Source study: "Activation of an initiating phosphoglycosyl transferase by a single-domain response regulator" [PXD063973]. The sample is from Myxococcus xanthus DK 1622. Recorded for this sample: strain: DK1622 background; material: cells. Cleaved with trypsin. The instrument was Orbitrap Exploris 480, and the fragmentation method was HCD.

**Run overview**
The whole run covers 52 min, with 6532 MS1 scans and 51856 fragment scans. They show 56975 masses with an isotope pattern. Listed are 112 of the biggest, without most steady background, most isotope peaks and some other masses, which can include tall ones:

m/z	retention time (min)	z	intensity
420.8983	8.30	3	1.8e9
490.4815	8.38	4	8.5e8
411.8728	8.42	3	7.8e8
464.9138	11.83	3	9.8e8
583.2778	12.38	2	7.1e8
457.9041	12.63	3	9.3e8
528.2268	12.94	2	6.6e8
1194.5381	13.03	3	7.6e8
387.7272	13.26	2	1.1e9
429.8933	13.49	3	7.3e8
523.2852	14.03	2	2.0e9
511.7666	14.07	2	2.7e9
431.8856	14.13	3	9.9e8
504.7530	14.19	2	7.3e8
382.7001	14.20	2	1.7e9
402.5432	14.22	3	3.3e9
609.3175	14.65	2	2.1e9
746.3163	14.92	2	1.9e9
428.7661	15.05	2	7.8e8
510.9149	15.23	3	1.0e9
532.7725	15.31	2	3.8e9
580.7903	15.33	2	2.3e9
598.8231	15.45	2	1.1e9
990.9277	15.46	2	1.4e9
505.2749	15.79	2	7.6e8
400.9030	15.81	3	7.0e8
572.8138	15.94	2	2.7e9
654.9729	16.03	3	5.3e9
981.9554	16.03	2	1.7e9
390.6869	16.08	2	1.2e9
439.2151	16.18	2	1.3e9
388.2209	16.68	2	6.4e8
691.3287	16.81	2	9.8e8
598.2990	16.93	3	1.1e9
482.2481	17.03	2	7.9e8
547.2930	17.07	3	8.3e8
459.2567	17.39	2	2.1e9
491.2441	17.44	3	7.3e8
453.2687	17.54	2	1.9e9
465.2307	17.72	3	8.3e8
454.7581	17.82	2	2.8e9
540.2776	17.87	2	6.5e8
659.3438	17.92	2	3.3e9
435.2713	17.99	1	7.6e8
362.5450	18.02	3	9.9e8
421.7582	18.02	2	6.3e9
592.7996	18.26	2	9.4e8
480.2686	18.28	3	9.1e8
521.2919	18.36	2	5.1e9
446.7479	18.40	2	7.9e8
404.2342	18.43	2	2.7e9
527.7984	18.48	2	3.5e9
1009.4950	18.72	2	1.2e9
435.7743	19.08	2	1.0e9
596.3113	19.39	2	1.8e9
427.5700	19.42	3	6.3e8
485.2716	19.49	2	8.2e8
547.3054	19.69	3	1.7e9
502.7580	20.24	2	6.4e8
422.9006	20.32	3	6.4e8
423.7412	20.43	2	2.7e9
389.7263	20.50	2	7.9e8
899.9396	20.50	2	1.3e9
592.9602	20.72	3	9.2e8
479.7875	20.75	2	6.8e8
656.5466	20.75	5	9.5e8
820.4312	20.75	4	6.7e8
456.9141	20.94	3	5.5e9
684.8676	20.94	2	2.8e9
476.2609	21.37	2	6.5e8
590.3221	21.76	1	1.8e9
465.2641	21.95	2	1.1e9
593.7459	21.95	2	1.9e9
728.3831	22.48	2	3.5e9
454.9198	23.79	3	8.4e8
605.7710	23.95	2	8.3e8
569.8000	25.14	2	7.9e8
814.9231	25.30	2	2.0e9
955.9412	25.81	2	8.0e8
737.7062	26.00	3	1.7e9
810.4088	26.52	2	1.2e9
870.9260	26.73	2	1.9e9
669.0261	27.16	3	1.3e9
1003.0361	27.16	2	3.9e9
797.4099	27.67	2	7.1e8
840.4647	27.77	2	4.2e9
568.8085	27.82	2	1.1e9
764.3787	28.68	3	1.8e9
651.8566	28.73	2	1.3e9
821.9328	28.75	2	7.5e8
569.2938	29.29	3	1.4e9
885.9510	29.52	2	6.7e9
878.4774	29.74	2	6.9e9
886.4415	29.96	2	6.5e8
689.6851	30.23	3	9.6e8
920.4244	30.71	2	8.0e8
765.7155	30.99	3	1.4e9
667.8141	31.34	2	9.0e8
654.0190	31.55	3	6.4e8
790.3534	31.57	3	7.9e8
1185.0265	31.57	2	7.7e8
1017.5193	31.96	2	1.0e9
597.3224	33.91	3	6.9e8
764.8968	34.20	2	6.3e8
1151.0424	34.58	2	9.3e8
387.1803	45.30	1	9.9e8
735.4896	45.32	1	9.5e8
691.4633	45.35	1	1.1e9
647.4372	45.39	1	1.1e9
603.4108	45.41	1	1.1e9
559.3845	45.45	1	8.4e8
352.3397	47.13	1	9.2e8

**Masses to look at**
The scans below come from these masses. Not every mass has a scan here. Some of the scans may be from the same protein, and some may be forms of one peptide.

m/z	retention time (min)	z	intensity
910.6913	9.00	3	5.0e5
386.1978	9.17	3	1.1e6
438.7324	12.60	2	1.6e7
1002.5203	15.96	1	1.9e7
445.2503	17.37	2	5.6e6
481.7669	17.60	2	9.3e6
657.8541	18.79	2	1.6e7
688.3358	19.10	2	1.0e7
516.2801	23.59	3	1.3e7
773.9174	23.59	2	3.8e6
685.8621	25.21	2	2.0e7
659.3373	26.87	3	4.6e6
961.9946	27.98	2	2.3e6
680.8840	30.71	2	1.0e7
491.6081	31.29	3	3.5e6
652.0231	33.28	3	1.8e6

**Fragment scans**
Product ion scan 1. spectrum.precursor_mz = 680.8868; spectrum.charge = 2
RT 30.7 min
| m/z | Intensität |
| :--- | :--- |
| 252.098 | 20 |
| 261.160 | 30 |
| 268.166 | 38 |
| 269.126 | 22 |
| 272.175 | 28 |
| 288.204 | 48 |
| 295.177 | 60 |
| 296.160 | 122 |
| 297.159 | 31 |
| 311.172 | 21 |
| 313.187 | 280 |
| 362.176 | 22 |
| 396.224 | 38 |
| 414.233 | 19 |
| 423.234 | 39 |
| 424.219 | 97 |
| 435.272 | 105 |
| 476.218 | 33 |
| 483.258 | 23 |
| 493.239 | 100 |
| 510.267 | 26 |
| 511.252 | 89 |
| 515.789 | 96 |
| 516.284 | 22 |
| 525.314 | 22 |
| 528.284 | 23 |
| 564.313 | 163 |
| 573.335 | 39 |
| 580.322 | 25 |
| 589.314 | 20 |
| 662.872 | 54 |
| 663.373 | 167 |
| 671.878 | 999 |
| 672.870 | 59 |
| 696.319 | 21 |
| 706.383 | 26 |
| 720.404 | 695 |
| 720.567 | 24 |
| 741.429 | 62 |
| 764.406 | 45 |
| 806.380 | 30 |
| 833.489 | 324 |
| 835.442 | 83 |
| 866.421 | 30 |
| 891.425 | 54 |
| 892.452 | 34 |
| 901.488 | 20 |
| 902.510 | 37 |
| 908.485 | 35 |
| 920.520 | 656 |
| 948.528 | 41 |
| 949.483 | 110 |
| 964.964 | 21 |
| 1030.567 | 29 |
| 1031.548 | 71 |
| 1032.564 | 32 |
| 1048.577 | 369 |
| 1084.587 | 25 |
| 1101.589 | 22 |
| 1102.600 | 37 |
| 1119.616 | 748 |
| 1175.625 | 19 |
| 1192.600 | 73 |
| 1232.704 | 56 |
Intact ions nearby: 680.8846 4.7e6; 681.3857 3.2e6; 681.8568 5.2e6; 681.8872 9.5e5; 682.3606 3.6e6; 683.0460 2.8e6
Possible peptides:
1. QLAQSLGVEFLR [90%]
Source protein: ATP-dependent Clp protease, ATP-binding subunit ClpA (clpA, Q1CZL2)
Ion assignments:
- internal-FL, 261.16
- y2, 288.20
- b3-H2O, 295.18
- b3-NH3, 296.16
- b3, 313.19
- b4-H2O, 423.23
- b4-NH3, 424.22
- y3, 435.27
- b5-H2O, 510.27
- b5-NH3, 511.25
- y9-H2O++, 515.79
- y9-NH3++, 516.28
- y4, 564.31
- parent-H2O++, 671.88
- y6, 720.40
- y7, 833.49
- y8-H2O, 902.51
- b9-H2O, 908.49
- y8, 920.52
- y9-H2O, 1030.57
- y9-NH3, 1031.55
- y9, 1048.58
- y10-NH3, 1102.60
- y10, 1119.62
- y11, 1232.70

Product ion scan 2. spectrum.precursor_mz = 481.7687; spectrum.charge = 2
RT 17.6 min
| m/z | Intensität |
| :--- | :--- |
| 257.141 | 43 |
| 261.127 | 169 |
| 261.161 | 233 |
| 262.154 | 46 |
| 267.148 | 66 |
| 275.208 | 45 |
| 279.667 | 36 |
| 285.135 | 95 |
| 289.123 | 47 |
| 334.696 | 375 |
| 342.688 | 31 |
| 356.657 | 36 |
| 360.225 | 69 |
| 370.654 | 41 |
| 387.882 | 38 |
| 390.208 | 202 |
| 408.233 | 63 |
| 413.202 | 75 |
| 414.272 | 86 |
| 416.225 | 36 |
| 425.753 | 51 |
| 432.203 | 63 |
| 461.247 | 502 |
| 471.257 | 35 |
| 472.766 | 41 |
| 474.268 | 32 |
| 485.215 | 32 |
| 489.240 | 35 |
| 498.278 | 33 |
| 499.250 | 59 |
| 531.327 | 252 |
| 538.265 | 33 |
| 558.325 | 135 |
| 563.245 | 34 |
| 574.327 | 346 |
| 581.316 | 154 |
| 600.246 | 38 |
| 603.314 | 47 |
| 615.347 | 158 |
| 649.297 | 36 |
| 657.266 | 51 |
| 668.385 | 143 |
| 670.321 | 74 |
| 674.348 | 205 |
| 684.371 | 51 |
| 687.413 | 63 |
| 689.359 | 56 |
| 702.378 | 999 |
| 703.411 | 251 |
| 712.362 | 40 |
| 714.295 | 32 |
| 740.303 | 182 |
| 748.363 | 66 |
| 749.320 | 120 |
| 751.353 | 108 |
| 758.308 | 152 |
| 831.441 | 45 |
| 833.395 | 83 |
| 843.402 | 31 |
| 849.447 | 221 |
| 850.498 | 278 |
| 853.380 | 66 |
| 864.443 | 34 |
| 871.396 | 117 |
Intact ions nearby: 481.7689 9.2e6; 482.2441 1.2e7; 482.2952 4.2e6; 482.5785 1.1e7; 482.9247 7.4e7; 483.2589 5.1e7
Possible peptides:
1. LFSGPTGVGK [99%]
Source protein: ATP-dependent Clp protease, ATP-binding subunit ClpA (clpA, Q1CZL2)
Ion assignments:
- b2, 261.16
- y6++, 279.67
- y8-H2O++, 342.69
- y4, 360.23
- y9-H2O++, 416.23
- parent-H2O++, 472.77
- y6, 558.33
- b6, 603.31
- y7, 615.35
- y8-H2O, 684.37
- y8, 702.38
- y9-H2O, 831.44
- y9, 849.45

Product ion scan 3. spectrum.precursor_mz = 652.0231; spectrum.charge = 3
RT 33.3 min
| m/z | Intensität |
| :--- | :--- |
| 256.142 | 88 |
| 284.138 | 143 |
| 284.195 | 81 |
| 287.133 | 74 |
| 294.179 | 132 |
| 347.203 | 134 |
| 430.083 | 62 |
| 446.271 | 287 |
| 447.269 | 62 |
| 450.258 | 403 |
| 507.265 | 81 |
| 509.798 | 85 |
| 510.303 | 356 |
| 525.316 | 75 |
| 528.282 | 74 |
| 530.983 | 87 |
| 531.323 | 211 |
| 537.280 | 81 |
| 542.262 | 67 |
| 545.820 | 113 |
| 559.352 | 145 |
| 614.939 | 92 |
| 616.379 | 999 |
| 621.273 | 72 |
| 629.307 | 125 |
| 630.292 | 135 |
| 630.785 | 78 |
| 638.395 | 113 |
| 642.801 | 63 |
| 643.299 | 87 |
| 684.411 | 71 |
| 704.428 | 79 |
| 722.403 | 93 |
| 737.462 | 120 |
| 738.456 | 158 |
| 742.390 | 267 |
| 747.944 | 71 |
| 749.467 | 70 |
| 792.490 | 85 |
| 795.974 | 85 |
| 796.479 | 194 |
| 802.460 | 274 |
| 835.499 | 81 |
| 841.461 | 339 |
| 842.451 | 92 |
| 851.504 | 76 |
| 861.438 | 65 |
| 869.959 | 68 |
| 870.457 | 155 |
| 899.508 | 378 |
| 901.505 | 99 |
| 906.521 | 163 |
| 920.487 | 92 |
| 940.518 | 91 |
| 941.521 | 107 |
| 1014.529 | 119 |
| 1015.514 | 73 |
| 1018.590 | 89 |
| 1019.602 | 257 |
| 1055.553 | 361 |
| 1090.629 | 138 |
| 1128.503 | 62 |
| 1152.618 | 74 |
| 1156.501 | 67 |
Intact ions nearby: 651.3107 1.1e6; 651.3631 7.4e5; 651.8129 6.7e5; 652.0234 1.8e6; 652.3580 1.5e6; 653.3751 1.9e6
Possible peptides:
1. VTYGHALVVDPWGLVTAR [99%]
Source protein: Hydrolase, carbon-nitrogen family (MXAN_2064, Q1DAN0)
Ion assignments:
- internal-PW-CO, 256.14
- internal-PW, 284.14
- internal-ALV, 284.20
- y3, 347.20
- y4, 446.27
- y8++, 450.26
- b10++, 528.28
- y5, 559.35
- y6, 616.38
- b6, 629.31
- b7, 742.39
- y7, 802.46
- b8, 841.46
- y8, 899.51
- b9, 940.52
- b9 M+1, 941.52
- y9, 1014.53
- b10, 1055.55
- b11, 1152.62

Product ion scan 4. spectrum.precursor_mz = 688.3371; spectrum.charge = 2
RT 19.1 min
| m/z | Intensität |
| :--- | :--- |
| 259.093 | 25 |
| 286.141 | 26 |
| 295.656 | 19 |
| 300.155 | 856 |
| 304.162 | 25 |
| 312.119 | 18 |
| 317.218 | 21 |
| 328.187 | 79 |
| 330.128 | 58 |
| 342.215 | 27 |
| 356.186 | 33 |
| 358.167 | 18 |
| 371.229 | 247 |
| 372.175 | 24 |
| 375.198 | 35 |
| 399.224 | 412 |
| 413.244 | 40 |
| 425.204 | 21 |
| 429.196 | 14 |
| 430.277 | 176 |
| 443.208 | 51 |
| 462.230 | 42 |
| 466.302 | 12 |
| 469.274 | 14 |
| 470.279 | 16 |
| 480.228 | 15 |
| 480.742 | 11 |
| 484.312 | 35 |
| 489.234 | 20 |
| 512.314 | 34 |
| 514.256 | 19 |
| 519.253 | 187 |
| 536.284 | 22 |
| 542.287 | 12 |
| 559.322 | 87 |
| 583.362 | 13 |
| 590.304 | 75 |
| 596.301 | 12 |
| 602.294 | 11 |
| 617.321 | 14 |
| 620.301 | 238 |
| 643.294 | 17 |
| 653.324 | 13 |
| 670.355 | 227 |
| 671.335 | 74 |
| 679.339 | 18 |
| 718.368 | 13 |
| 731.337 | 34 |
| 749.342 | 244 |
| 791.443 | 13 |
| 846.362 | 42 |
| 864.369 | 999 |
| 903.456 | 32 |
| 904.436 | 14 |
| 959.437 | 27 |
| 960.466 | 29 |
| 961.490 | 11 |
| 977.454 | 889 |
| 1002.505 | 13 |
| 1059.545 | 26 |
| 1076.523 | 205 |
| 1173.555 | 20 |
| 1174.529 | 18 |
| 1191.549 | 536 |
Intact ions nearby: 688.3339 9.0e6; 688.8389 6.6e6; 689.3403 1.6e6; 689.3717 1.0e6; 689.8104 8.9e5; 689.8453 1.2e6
Possible peptides:
1. AIDVIDETGSAER [99%]
Source protein: ATP-dependent Clp protease, ATP-binding subunit ClpA (clpA, Q1CZL2)
Ion assignments:
- b3, 300.16
- y2, 304.16
- internal-IDV, 328.19
- a4, 371.23
- y3, 375.20
- b4, 399.22
- y4, 462.23
- y9-H2O++, 480.23
- y9++, 489.23
- y5, 519.25
- y6-H2O, 602.29
- y6, 620.30
- parent-H2O++, 679.34
- y7-H2O, 731.34
- y7, 749.34
- y8-H2O, 846.36
- y8, 864.37
- y9-H2O, 959.44
- y9, 977.45
- y10, 1076.52
- y11-NH3, 1174.53
- y11, 1191.55

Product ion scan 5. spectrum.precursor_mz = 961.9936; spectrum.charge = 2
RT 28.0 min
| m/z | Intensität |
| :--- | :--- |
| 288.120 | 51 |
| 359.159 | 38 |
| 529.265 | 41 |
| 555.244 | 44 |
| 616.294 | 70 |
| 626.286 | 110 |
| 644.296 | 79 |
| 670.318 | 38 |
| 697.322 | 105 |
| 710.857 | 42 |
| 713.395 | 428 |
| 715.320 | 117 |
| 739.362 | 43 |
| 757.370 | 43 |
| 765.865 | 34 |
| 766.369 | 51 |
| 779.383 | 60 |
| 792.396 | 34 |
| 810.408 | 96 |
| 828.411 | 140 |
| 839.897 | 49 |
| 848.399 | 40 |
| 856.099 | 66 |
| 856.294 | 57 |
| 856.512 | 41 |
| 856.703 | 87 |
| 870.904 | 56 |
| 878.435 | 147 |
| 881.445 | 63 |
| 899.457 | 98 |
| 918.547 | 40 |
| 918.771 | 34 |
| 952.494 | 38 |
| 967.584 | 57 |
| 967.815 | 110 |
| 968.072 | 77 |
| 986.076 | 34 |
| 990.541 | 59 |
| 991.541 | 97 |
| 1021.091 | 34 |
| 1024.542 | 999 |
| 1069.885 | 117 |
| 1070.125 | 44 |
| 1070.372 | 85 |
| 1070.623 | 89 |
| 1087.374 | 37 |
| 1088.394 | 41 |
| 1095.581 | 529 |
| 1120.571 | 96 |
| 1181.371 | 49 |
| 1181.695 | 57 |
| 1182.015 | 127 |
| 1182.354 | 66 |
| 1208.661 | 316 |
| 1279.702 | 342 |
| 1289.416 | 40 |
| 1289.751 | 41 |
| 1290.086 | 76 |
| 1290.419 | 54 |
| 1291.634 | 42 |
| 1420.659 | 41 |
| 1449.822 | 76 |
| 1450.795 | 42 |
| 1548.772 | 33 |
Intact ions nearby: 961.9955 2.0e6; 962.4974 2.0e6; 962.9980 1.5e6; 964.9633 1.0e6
Possible peptides:
1. ASEGEGLALAPVDPELQAR [90%]
Source protein: Hydrolase, carbon-nitrogen family (MXAN_2064, Q1DAN0)
Ion assignments:
- b3, 288.12
- a7, 616.29
- b7-H2O, 626.29
- b7, 644.30
- b8-H2O, 697.32
- y6, 713.40
- b8, 715.32
- b9-H2O, 810.41
- b9, 828.41
- b10-H2O, 881.45
- b10, 899.46
- y9, 1024.54
- b12, 1095.58
- y11, 1208.66
- y12, 1279.70
- y14, 1449.82

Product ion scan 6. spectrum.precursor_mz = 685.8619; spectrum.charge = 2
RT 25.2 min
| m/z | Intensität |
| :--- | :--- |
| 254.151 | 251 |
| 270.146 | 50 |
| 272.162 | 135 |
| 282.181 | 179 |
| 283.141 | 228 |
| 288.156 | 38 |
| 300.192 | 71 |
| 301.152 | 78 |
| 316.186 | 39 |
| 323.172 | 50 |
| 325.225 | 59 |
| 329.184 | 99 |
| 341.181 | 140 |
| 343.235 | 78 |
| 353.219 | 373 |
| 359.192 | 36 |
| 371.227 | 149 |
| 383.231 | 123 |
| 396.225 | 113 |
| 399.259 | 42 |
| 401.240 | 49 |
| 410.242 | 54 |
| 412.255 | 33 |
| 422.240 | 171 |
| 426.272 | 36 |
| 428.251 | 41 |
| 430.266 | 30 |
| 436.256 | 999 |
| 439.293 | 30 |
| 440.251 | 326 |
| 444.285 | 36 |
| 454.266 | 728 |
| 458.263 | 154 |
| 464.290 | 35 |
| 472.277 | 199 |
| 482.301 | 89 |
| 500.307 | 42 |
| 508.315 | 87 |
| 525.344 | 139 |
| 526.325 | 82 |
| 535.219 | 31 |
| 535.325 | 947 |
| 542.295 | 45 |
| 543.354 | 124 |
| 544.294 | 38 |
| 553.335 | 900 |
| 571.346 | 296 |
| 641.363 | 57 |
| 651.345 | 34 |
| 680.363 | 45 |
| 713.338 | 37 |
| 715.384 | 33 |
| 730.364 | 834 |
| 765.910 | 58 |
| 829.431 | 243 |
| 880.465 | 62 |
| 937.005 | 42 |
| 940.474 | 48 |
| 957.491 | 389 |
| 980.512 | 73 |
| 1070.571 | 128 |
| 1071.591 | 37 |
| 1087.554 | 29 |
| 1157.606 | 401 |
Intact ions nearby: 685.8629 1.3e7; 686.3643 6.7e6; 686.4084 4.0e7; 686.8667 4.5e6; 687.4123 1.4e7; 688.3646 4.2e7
Possible peptides:
1. NVSIQVPASWNR [65%]
2. NVSLQVPASWNR [25%]
The sequence fits with Ile and with Leu.
Source protein: Lipoprotein (MXAN_4387, Q1D463)
Ion assignments for the first candidate:
- internal-VSI-H2O, 282.18
- b3-H2O, 283.14
- internal-VSI, 300.19
- b3, 301.15
- internal-SIQ, 329.18
- b4-H2O, 396.23
- internal-VSIQ, 428.25
- b5, 542.30
- b6, 641.36
- y6-NH3, 713.34
- y6, 730.36
- y7, 829.43
- y8-NH3, 940.47
- y8, 957.49
- y9, 1070.57
- y10, 1157.61

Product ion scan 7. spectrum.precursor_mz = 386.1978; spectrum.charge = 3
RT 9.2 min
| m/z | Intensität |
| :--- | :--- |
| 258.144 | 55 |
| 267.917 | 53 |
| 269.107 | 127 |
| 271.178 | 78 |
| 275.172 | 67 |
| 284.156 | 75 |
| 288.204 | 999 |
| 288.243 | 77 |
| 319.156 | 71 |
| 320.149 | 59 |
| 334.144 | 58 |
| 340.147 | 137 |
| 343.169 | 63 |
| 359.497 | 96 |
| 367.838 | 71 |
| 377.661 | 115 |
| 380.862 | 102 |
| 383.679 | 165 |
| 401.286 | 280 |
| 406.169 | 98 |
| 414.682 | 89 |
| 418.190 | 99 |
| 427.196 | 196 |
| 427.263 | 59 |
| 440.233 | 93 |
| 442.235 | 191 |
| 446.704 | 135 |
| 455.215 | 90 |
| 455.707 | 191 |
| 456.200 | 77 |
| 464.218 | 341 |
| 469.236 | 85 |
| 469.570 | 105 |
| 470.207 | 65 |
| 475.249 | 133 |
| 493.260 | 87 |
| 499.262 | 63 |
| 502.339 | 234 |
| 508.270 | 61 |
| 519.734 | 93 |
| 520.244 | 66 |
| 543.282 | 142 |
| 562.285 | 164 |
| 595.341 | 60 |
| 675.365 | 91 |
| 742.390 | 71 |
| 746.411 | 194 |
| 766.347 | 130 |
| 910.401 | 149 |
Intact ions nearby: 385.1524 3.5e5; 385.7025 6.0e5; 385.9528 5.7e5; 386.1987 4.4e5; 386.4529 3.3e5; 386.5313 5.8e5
Possible peptides:
1. AAMHALSAEQK [99%]
Source protein: ATP-dependent Clp protease, ATP-binding subunit ClpA (clpA, Q1CZL2)
Ion assignments:
- y2-NH3, 258.14
- y2, 275.17
- y8++, 442.24
- y4, 475.25
- y10++, 543.28
- y5, 562.29
- y6, 675.37
- y7, 746.41
Looks chimeric with: VHRDEESGQTIIR, 4+, precursor 385.70. Ions: y2 288.20, y3 401.29, y4 502.34, b6 766.35, b8 910.40

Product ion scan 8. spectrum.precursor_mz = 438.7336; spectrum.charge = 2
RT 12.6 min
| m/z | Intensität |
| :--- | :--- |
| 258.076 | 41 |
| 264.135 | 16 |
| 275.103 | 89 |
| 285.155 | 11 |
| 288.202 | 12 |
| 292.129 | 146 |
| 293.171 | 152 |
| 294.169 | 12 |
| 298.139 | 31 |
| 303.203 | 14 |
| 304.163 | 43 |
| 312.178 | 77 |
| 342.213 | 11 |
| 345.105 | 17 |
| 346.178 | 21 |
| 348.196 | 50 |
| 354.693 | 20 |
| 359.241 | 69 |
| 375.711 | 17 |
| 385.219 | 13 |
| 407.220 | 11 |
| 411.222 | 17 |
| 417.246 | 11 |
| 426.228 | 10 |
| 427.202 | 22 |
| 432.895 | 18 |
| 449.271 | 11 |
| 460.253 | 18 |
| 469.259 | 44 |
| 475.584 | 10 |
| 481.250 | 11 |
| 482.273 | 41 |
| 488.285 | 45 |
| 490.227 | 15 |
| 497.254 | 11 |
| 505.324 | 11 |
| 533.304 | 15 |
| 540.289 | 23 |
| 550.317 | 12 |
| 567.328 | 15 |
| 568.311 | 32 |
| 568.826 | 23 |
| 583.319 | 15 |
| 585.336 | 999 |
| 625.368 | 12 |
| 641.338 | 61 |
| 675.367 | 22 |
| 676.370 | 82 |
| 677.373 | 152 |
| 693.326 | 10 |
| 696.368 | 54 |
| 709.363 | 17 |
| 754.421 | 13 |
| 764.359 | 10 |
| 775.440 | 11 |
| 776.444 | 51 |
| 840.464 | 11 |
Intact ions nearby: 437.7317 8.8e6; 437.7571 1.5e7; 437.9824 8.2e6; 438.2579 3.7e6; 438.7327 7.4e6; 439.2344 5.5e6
Possible peptides:
1. YQPEAIR [80%]
2. something else [20%]
Source protein: ATP-dependent Clp protease, ATP-binding subunit ClpA (clpA, Q1CZL2), if the peptide is right
Ion assignments:
- a2, 264.14
- b2-NH3, 275.10
- y2, 288.20
- b2, 292.13
- y5++, 293.17
- internal-PEA, 298.14
- y3-NH3, 342.21
- y6-H2O++, 348.20
- y3, 359.24
- internal-PEAI, 411.22
- y4, 488.29
- y5-H2O, 567.33
- y5-NH3, 568.31
- y5, 585.34
- y6-NH3, 696.37
Looks chimeric with: TDDNDITLDHR, 3+, precursor 438.87. Ions: y2 312.18, y3 427.20, y4 540.29, y5 641.34, y6 754.42

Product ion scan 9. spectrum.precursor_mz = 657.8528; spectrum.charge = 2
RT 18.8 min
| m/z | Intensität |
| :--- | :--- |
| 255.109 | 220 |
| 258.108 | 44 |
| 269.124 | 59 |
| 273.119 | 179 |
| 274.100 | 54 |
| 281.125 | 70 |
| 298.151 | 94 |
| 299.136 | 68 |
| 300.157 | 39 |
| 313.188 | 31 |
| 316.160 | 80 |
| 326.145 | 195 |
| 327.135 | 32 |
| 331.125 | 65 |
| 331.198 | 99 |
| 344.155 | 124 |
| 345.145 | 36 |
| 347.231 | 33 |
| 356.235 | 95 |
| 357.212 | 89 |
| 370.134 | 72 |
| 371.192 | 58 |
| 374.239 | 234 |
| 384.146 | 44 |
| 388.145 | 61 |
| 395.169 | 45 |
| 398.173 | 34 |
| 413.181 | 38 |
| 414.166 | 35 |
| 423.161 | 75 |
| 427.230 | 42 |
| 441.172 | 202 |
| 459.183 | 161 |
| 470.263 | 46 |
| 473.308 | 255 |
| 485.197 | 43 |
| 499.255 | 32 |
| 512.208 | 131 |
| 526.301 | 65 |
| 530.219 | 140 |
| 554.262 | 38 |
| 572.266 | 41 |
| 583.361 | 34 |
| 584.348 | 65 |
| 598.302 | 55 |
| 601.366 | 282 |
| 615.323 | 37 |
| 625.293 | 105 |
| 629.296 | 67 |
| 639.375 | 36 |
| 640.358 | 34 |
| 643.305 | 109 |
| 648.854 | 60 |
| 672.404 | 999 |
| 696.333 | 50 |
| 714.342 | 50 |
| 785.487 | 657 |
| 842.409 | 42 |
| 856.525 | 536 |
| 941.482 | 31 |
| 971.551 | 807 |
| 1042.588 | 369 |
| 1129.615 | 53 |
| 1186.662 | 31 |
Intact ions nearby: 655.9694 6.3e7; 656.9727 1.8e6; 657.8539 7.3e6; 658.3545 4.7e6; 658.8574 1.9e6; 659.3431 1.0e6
Possible peptides:
1. AGGSADALAQVQVK [99%]
Source protein: Lipoprotein (MXAN_4387, Q1D463)
Ion assignments:
- b4-H2O, 255.11
- internal-ADA, 258.11
- b4, 273.12
- internal-DAL, 300.16
- internal-LAQ, 313.19
- a5, 316.16
- b5-H2O, 326.15
- internal-GSAD, 331.13
- b5, 344.16
- y3-NH3, 357.21
- internal-ADAL, 371.19
- y3, 374.24
- internal-AQVQ, 427.23
- b6-H2O, 441.17
- b6, 459.18
- y4, 473.31
- b7-H2O, 512.21
- b7, 530.22
- y5, 601.37
- b8-H2O, 625.29
- b8, 643.31
- parent-H2O++, 648.85
- y6, 672.40
- b9-H2O, 696.33
- b9, 714.34
- y7, 785.49
- y8, 856.53
- y9, 971.55
- y10, 1042.59
- y11, 1129.62

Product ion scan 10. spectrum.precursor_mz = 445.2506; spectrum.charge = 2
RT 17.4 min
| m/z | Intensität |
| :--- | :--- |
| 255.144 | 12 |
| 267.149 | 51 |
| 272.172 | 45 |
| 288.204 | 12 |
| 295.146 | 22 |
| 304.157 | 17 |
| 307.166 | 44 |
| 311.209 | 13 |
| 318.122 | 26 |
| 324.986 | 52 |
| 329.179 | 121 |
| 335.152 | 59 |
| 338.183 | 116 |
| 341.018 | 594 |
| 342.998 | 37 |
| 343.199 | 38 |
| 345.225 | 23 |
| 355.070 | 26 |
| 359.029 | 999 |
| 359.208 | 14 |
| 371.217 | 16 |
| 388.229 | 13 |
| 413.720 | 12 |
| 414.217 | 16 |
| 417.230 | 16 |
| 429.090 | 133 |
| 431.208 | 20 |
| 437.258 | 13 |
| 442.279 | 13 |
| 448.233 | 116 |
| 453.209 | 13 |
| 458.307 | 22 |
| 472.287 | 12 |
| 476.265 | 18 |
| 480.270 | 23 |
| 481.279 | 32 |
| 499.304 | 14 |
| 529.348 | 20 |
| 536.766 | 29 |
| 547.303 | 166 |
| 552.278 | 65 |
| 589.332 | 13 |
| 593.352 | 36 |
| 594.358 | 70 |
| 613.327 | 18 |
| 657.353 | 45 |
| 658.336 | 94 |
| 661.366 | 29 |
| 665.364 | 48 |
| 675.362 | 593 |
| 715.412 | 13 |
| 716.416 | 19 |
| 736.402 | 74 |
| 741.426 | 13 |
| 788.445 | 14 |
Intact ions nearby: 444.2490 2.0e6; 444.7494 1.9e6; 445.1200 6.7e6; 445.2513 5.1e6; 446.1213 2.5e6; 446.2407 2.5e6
Possible peptides:
1. TIQVLC(cam)R [98%]
Source protein: ATP-dependent Clp protease, ATP-binding subunit ClpA (clpA, Q1CZL2)
Ion assignments:
- y2-NH3, 318.12
- y2, 335.15
- y5++, 338.18
- b3, 343.20
- y3-NH3, 431.21
- y3, 448.23
- y4, 547.30
- y5-NH3, 658.34
- y5, 675.36
- y6, 788.45

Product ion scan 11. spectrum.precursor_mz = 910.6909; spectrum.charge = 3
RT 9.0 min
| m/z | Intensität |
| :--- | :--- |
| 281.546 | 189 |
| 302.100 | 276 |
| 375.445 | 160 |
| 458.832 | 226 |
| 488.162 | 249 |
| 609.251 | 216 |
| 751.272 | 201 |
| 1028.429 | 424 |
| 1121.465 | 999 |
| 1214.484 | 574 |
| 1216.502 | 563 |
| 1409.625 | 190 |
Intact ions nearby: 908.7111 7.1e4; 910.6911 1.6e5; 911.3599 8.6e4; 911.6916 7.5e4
Possible peptides:
1. DGEGEGEGEESAGHATPAGDDDEGESPK at M+1 [60%]
2. something else [40%]
Source protein: ATP-dependent Clp protease, ATP-binding subunit ClpA (clpA, Q1CZL2), if the peptide is right
Ion assignments:
- b3, 302.10
- b5, 488.16
- y21++, 1028.43
- y23++, 1121.47
- y25++, 1214.48
- y12, 1216.50

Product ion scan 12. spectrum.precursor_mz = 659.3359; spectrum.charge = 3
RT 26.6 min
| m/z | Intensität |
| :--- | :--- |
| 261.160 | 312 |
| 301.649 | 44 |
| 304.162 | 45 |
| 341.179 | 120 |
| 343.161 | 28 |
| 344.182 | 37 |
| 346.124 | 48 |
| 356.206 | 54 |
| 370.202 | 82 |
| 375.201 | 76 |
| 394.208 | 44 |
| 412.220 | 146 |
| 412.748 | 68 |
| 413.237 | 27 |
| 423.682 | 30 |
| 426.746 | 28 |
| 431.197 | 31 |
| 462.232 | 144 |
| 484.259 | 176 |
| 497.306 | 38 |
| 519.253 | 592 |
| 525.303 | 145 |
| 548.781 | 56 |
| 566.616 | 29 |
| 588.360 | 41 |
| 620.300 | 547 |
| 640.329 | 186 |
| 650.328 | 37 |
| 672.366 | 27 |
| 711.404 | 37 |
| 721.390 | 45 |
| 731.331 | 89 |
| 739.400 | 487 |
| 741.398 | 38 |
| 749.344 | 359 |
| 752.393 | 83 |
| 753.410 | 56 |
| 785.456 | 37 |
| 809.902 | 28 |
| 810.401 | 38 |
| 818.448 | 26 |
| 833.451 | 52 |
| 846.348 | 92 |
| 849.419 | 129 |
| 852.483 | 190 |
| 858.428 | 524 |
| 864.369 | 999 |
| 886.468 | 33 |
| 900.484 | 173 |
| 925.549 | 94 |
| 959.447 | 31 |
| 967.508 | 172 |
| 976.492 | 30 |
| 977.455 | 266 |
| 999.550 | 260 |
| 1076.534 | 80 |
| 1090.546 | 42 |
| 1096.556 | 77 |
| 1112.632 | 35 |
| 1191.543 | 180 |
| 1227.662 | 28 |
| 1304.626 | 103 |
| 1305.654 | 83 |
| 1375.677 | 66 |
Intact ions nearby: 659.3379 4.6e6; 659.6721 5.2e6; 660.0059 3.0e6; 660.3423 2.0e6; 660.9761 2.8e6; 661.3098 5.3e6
Against scan 4, this peptide measures about 600.33 Da heavier. Recurring here: scan 4's y4, y5, y6, y7, y8, y9, y10 and y11. Moved by the same mass: scan 4's b3 to 900.48 (b8 here), b4 to 999.55 (b9 here).
Possible peptides:
1. FLPDKAIDVIDETGSAER [99%]
Source protein: ATP-dependent Clp protease, ATP-binding subunit ClpA (clpA, Q1CZL2)
Ion assignments:
- b2, 261.16
- y6-H2O++, 301.65
- y2, 304.16
- internal-DET, 346.12
- y3, 375.20
- internal-PDKA, 412.22
- y8-H2O++, 423.68
- y4, 462.23
- y5, 519.25
- internal-PDKAI, 525.30
- y6, 620.30
- internal-PDKAID, 640.33
- b6, 672.37
- y7-H2O, 731.33
- y7, 749.34
- y14++, 752.39
- b7, 785.46
- y15++, 809.90
- y15++ M+1, 810.40
- y16-H2O++, 849.42
- y16++, 858.43
- y8, 864.37
- b8, 900.48
- y9-H2O, 959.45
- y9, 977.46
- b9, 999.55
- y10, 1076.53
- b10, 1112.63
- y11, 1191.54
- b11, 1227.66
- y12, 1304.63
- y13, 1375.68

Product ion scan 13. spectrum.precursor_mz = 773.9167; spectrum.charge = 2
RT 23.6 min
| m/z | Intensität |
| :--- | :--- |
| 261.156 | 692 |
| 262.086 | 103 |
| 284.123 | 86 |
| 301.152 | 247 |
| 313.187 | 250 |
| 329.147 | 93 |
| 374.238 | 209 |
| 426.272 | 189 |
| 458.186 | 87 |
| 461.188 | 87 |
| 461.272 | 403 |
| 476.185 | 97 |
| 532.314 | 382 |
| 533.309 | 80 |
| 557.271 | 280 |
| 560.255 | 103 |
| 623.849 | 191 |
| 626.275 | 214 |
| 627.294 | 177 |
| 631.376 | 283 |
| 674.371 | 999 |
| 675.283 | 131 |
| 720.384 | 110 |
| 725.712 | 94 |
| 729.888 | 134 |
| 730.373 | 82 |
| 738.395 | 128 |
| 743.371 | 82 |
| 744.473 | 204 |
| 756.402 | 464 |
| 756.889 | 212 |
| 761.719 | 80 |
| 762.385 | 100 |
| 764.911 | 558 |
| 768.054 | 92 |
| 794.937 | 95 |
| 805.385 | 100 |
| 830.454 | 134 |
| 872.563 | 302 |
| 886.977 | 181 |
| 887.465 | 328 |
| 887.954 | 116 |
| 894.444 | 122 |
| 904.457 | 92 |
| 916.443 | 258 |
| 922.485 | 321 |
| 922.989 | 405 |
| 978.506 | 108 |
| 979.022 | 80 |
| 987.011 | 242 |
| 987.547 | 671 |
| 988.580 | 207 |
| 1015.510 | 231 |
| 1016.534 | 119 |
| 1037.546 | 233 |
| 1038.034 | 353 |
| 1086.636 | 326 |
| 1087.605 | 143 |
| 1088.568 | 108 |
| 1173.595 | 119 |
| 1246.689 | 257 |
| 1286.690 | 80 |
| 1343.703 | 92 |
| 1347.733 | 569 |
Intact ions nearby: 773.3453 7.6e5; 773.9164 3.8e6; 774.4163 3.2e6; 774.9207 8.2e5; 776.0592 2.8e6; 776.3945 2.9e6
Possible peptides:
1. AQTC(cam)VDKIVASIGGK [99%]
Source protein: Lipoprotein (MXAN_4387, Q1D463)
Ion assignments:
- y3, 261.16
- internal-TC(cam), 262.09
- b3-NH3, 284.12
- b3, 301.15
- y4, 374.24
- b4, 461.19
- y5, 461.27
- internal-TC(cam)VD, 476.19
- y6, 532.31
- b5, 560.26
- y12++, 623.85
- y7, 631.38
- y13++, 674.37
- b6, 675.28
- y14-NH3++, 729.89
- y14++, 738.40
- y8, 744.47
- parent-H2O++, 764.91
- y9, 872.56
- b8, 916.44
- b9, 1015.51
- y11, 1086.64
- b11, 1173.60
- y12, 1246.69
- b12, 1286.69
- b13, 1343.70
- y13, 1347.73

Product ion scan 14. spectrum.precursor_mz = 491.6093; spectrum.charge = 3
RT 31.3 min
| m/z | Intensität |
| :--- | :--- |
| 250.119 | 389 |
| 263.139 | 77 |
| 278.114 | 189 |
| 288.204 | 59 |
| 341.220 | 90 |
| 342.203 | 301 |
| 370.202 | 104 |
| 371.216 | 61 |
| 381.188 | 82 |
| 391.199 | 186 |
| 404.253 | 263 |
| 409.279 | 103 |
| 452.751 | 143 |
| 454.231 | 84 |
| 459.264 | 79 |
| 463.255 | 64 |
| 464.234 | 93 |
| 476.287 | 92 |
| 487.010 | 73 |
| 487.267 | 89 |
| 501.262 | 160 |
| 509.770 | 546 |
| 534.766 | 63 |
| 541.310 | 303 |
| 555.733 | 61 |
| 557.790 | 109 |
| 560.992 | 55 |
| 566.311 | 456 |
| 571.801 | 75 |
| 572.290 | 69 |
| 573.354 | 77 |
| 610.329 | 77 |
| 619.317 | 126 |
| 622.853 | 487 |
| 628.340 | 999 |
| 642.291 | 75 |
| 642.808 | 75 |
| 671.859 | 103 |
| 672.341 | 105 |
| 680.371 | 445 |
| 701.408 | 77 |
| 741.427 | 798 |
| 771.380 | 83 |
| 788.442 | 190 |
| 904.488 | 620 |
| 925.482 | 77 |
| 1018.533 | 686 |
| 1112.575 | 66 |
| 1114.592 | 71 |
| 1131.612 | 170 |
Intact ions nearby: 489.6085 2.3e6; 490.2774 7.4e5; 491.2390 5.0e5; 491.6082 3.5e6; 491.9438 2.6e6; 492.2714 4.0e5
Possible peptides:
1. LDLLNYISHGVTK [99%]
Source protein: ATP-dependent Clp protease, ATP-binding subunit ClpA (clpA, Q1CZL2)
Ion assignments:
- internal-NY-CO, 250.12
- internal-NY, 278.11
- internal-LLN, 341.22
- b3, 342.20
- y7++, 371.22
- internal-SHGV, 381.19
- internal-LNY, 391.20
- y4, 404.25
- y8++, 452.75
- y9-NH3++, 501.26
- y9++, 509.77
- y5, 541.31
- y10++, 566.31
- y6-H2O, 610.33
- y11++, 622.85
- y6, 628.34
- y12-NH3++, 671.86
- y12++, 680.37
- y7, 741.43
- y8, 904.49
- y9, 1018.53
- y10-NH3, 1114.59
- y10, 1131.61

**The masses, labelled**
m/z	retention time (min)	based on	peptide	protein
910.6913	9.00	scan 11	DGEGEGEGEESAGHATPAGDDDEGESPK at M+1 (uncertain)	clpA, if the peptide is right
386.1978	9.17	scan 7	AAMHALSAEQK	clpA
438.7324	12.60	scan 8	YQPEAIR (uncertain)	clpA, if the peptide is right
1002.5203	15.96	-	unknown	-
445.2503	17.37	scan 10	TIQVLC(cam)R	clpA
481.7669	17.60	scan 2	LFSGPTGVGK	clpA
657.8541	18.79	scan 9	AGGSADALAQVQVK	Lipoprotein (Q1D463)
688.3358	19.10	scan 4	AIDVIDETGSAER	clpA
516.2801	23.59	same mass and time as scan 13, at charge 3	AQTC(cam)VDKIVASIGGK	Lipoprotein (Q1D463)
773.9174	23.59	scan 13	AQTC(cam)VDKIVASIGGK	Lipoprotein (Q1D463)
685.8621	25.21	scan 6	NVSIQVPASWNR (I or L uncertain)	Lipoprotein (Q1D463)
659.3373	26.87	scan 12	FLPDKAIDVIDETGSAER	clpA
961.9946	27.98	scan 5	ASEGEGLALAPVDPELQAR	Hydrolase, carbon-nitrogen family (Q1DAN0)
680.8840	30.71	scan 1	QLAQSLGVEFLR	clpA
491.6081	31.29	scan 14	LDLLNYISHGVTK	clpA
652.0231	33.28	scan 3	VTYGHALVVDPWGLVTAR	Hydrolase, carbon-nitrogen family (Q1DAN0)

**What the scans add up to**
- Scans 1, 2, 4, 7, 10, 12 and 14: 7 peptides of ATP-dependent Clp protease, ATP-binding subunit ClpA (clpA, Q1CZL2). These scans cover residues 94-104, 135-147, 208-214, 403-420, 502-511 and 517-528 of its 765 residues. Scans 8 and 11 may belong here too.
- Scans 3 and 5: 2 peptides of Hydrolase, carbon-nitrogen family (MXAN_2064, Q1DAN0). These scans cover residues 217-253 of its 267 residues.
- Scans 6, 9 and 13: 3 peptides of Lipoprotein (MXAN_4387, Q1D463). These scans cover residues 13-38 and 70-84 of its 159 residues.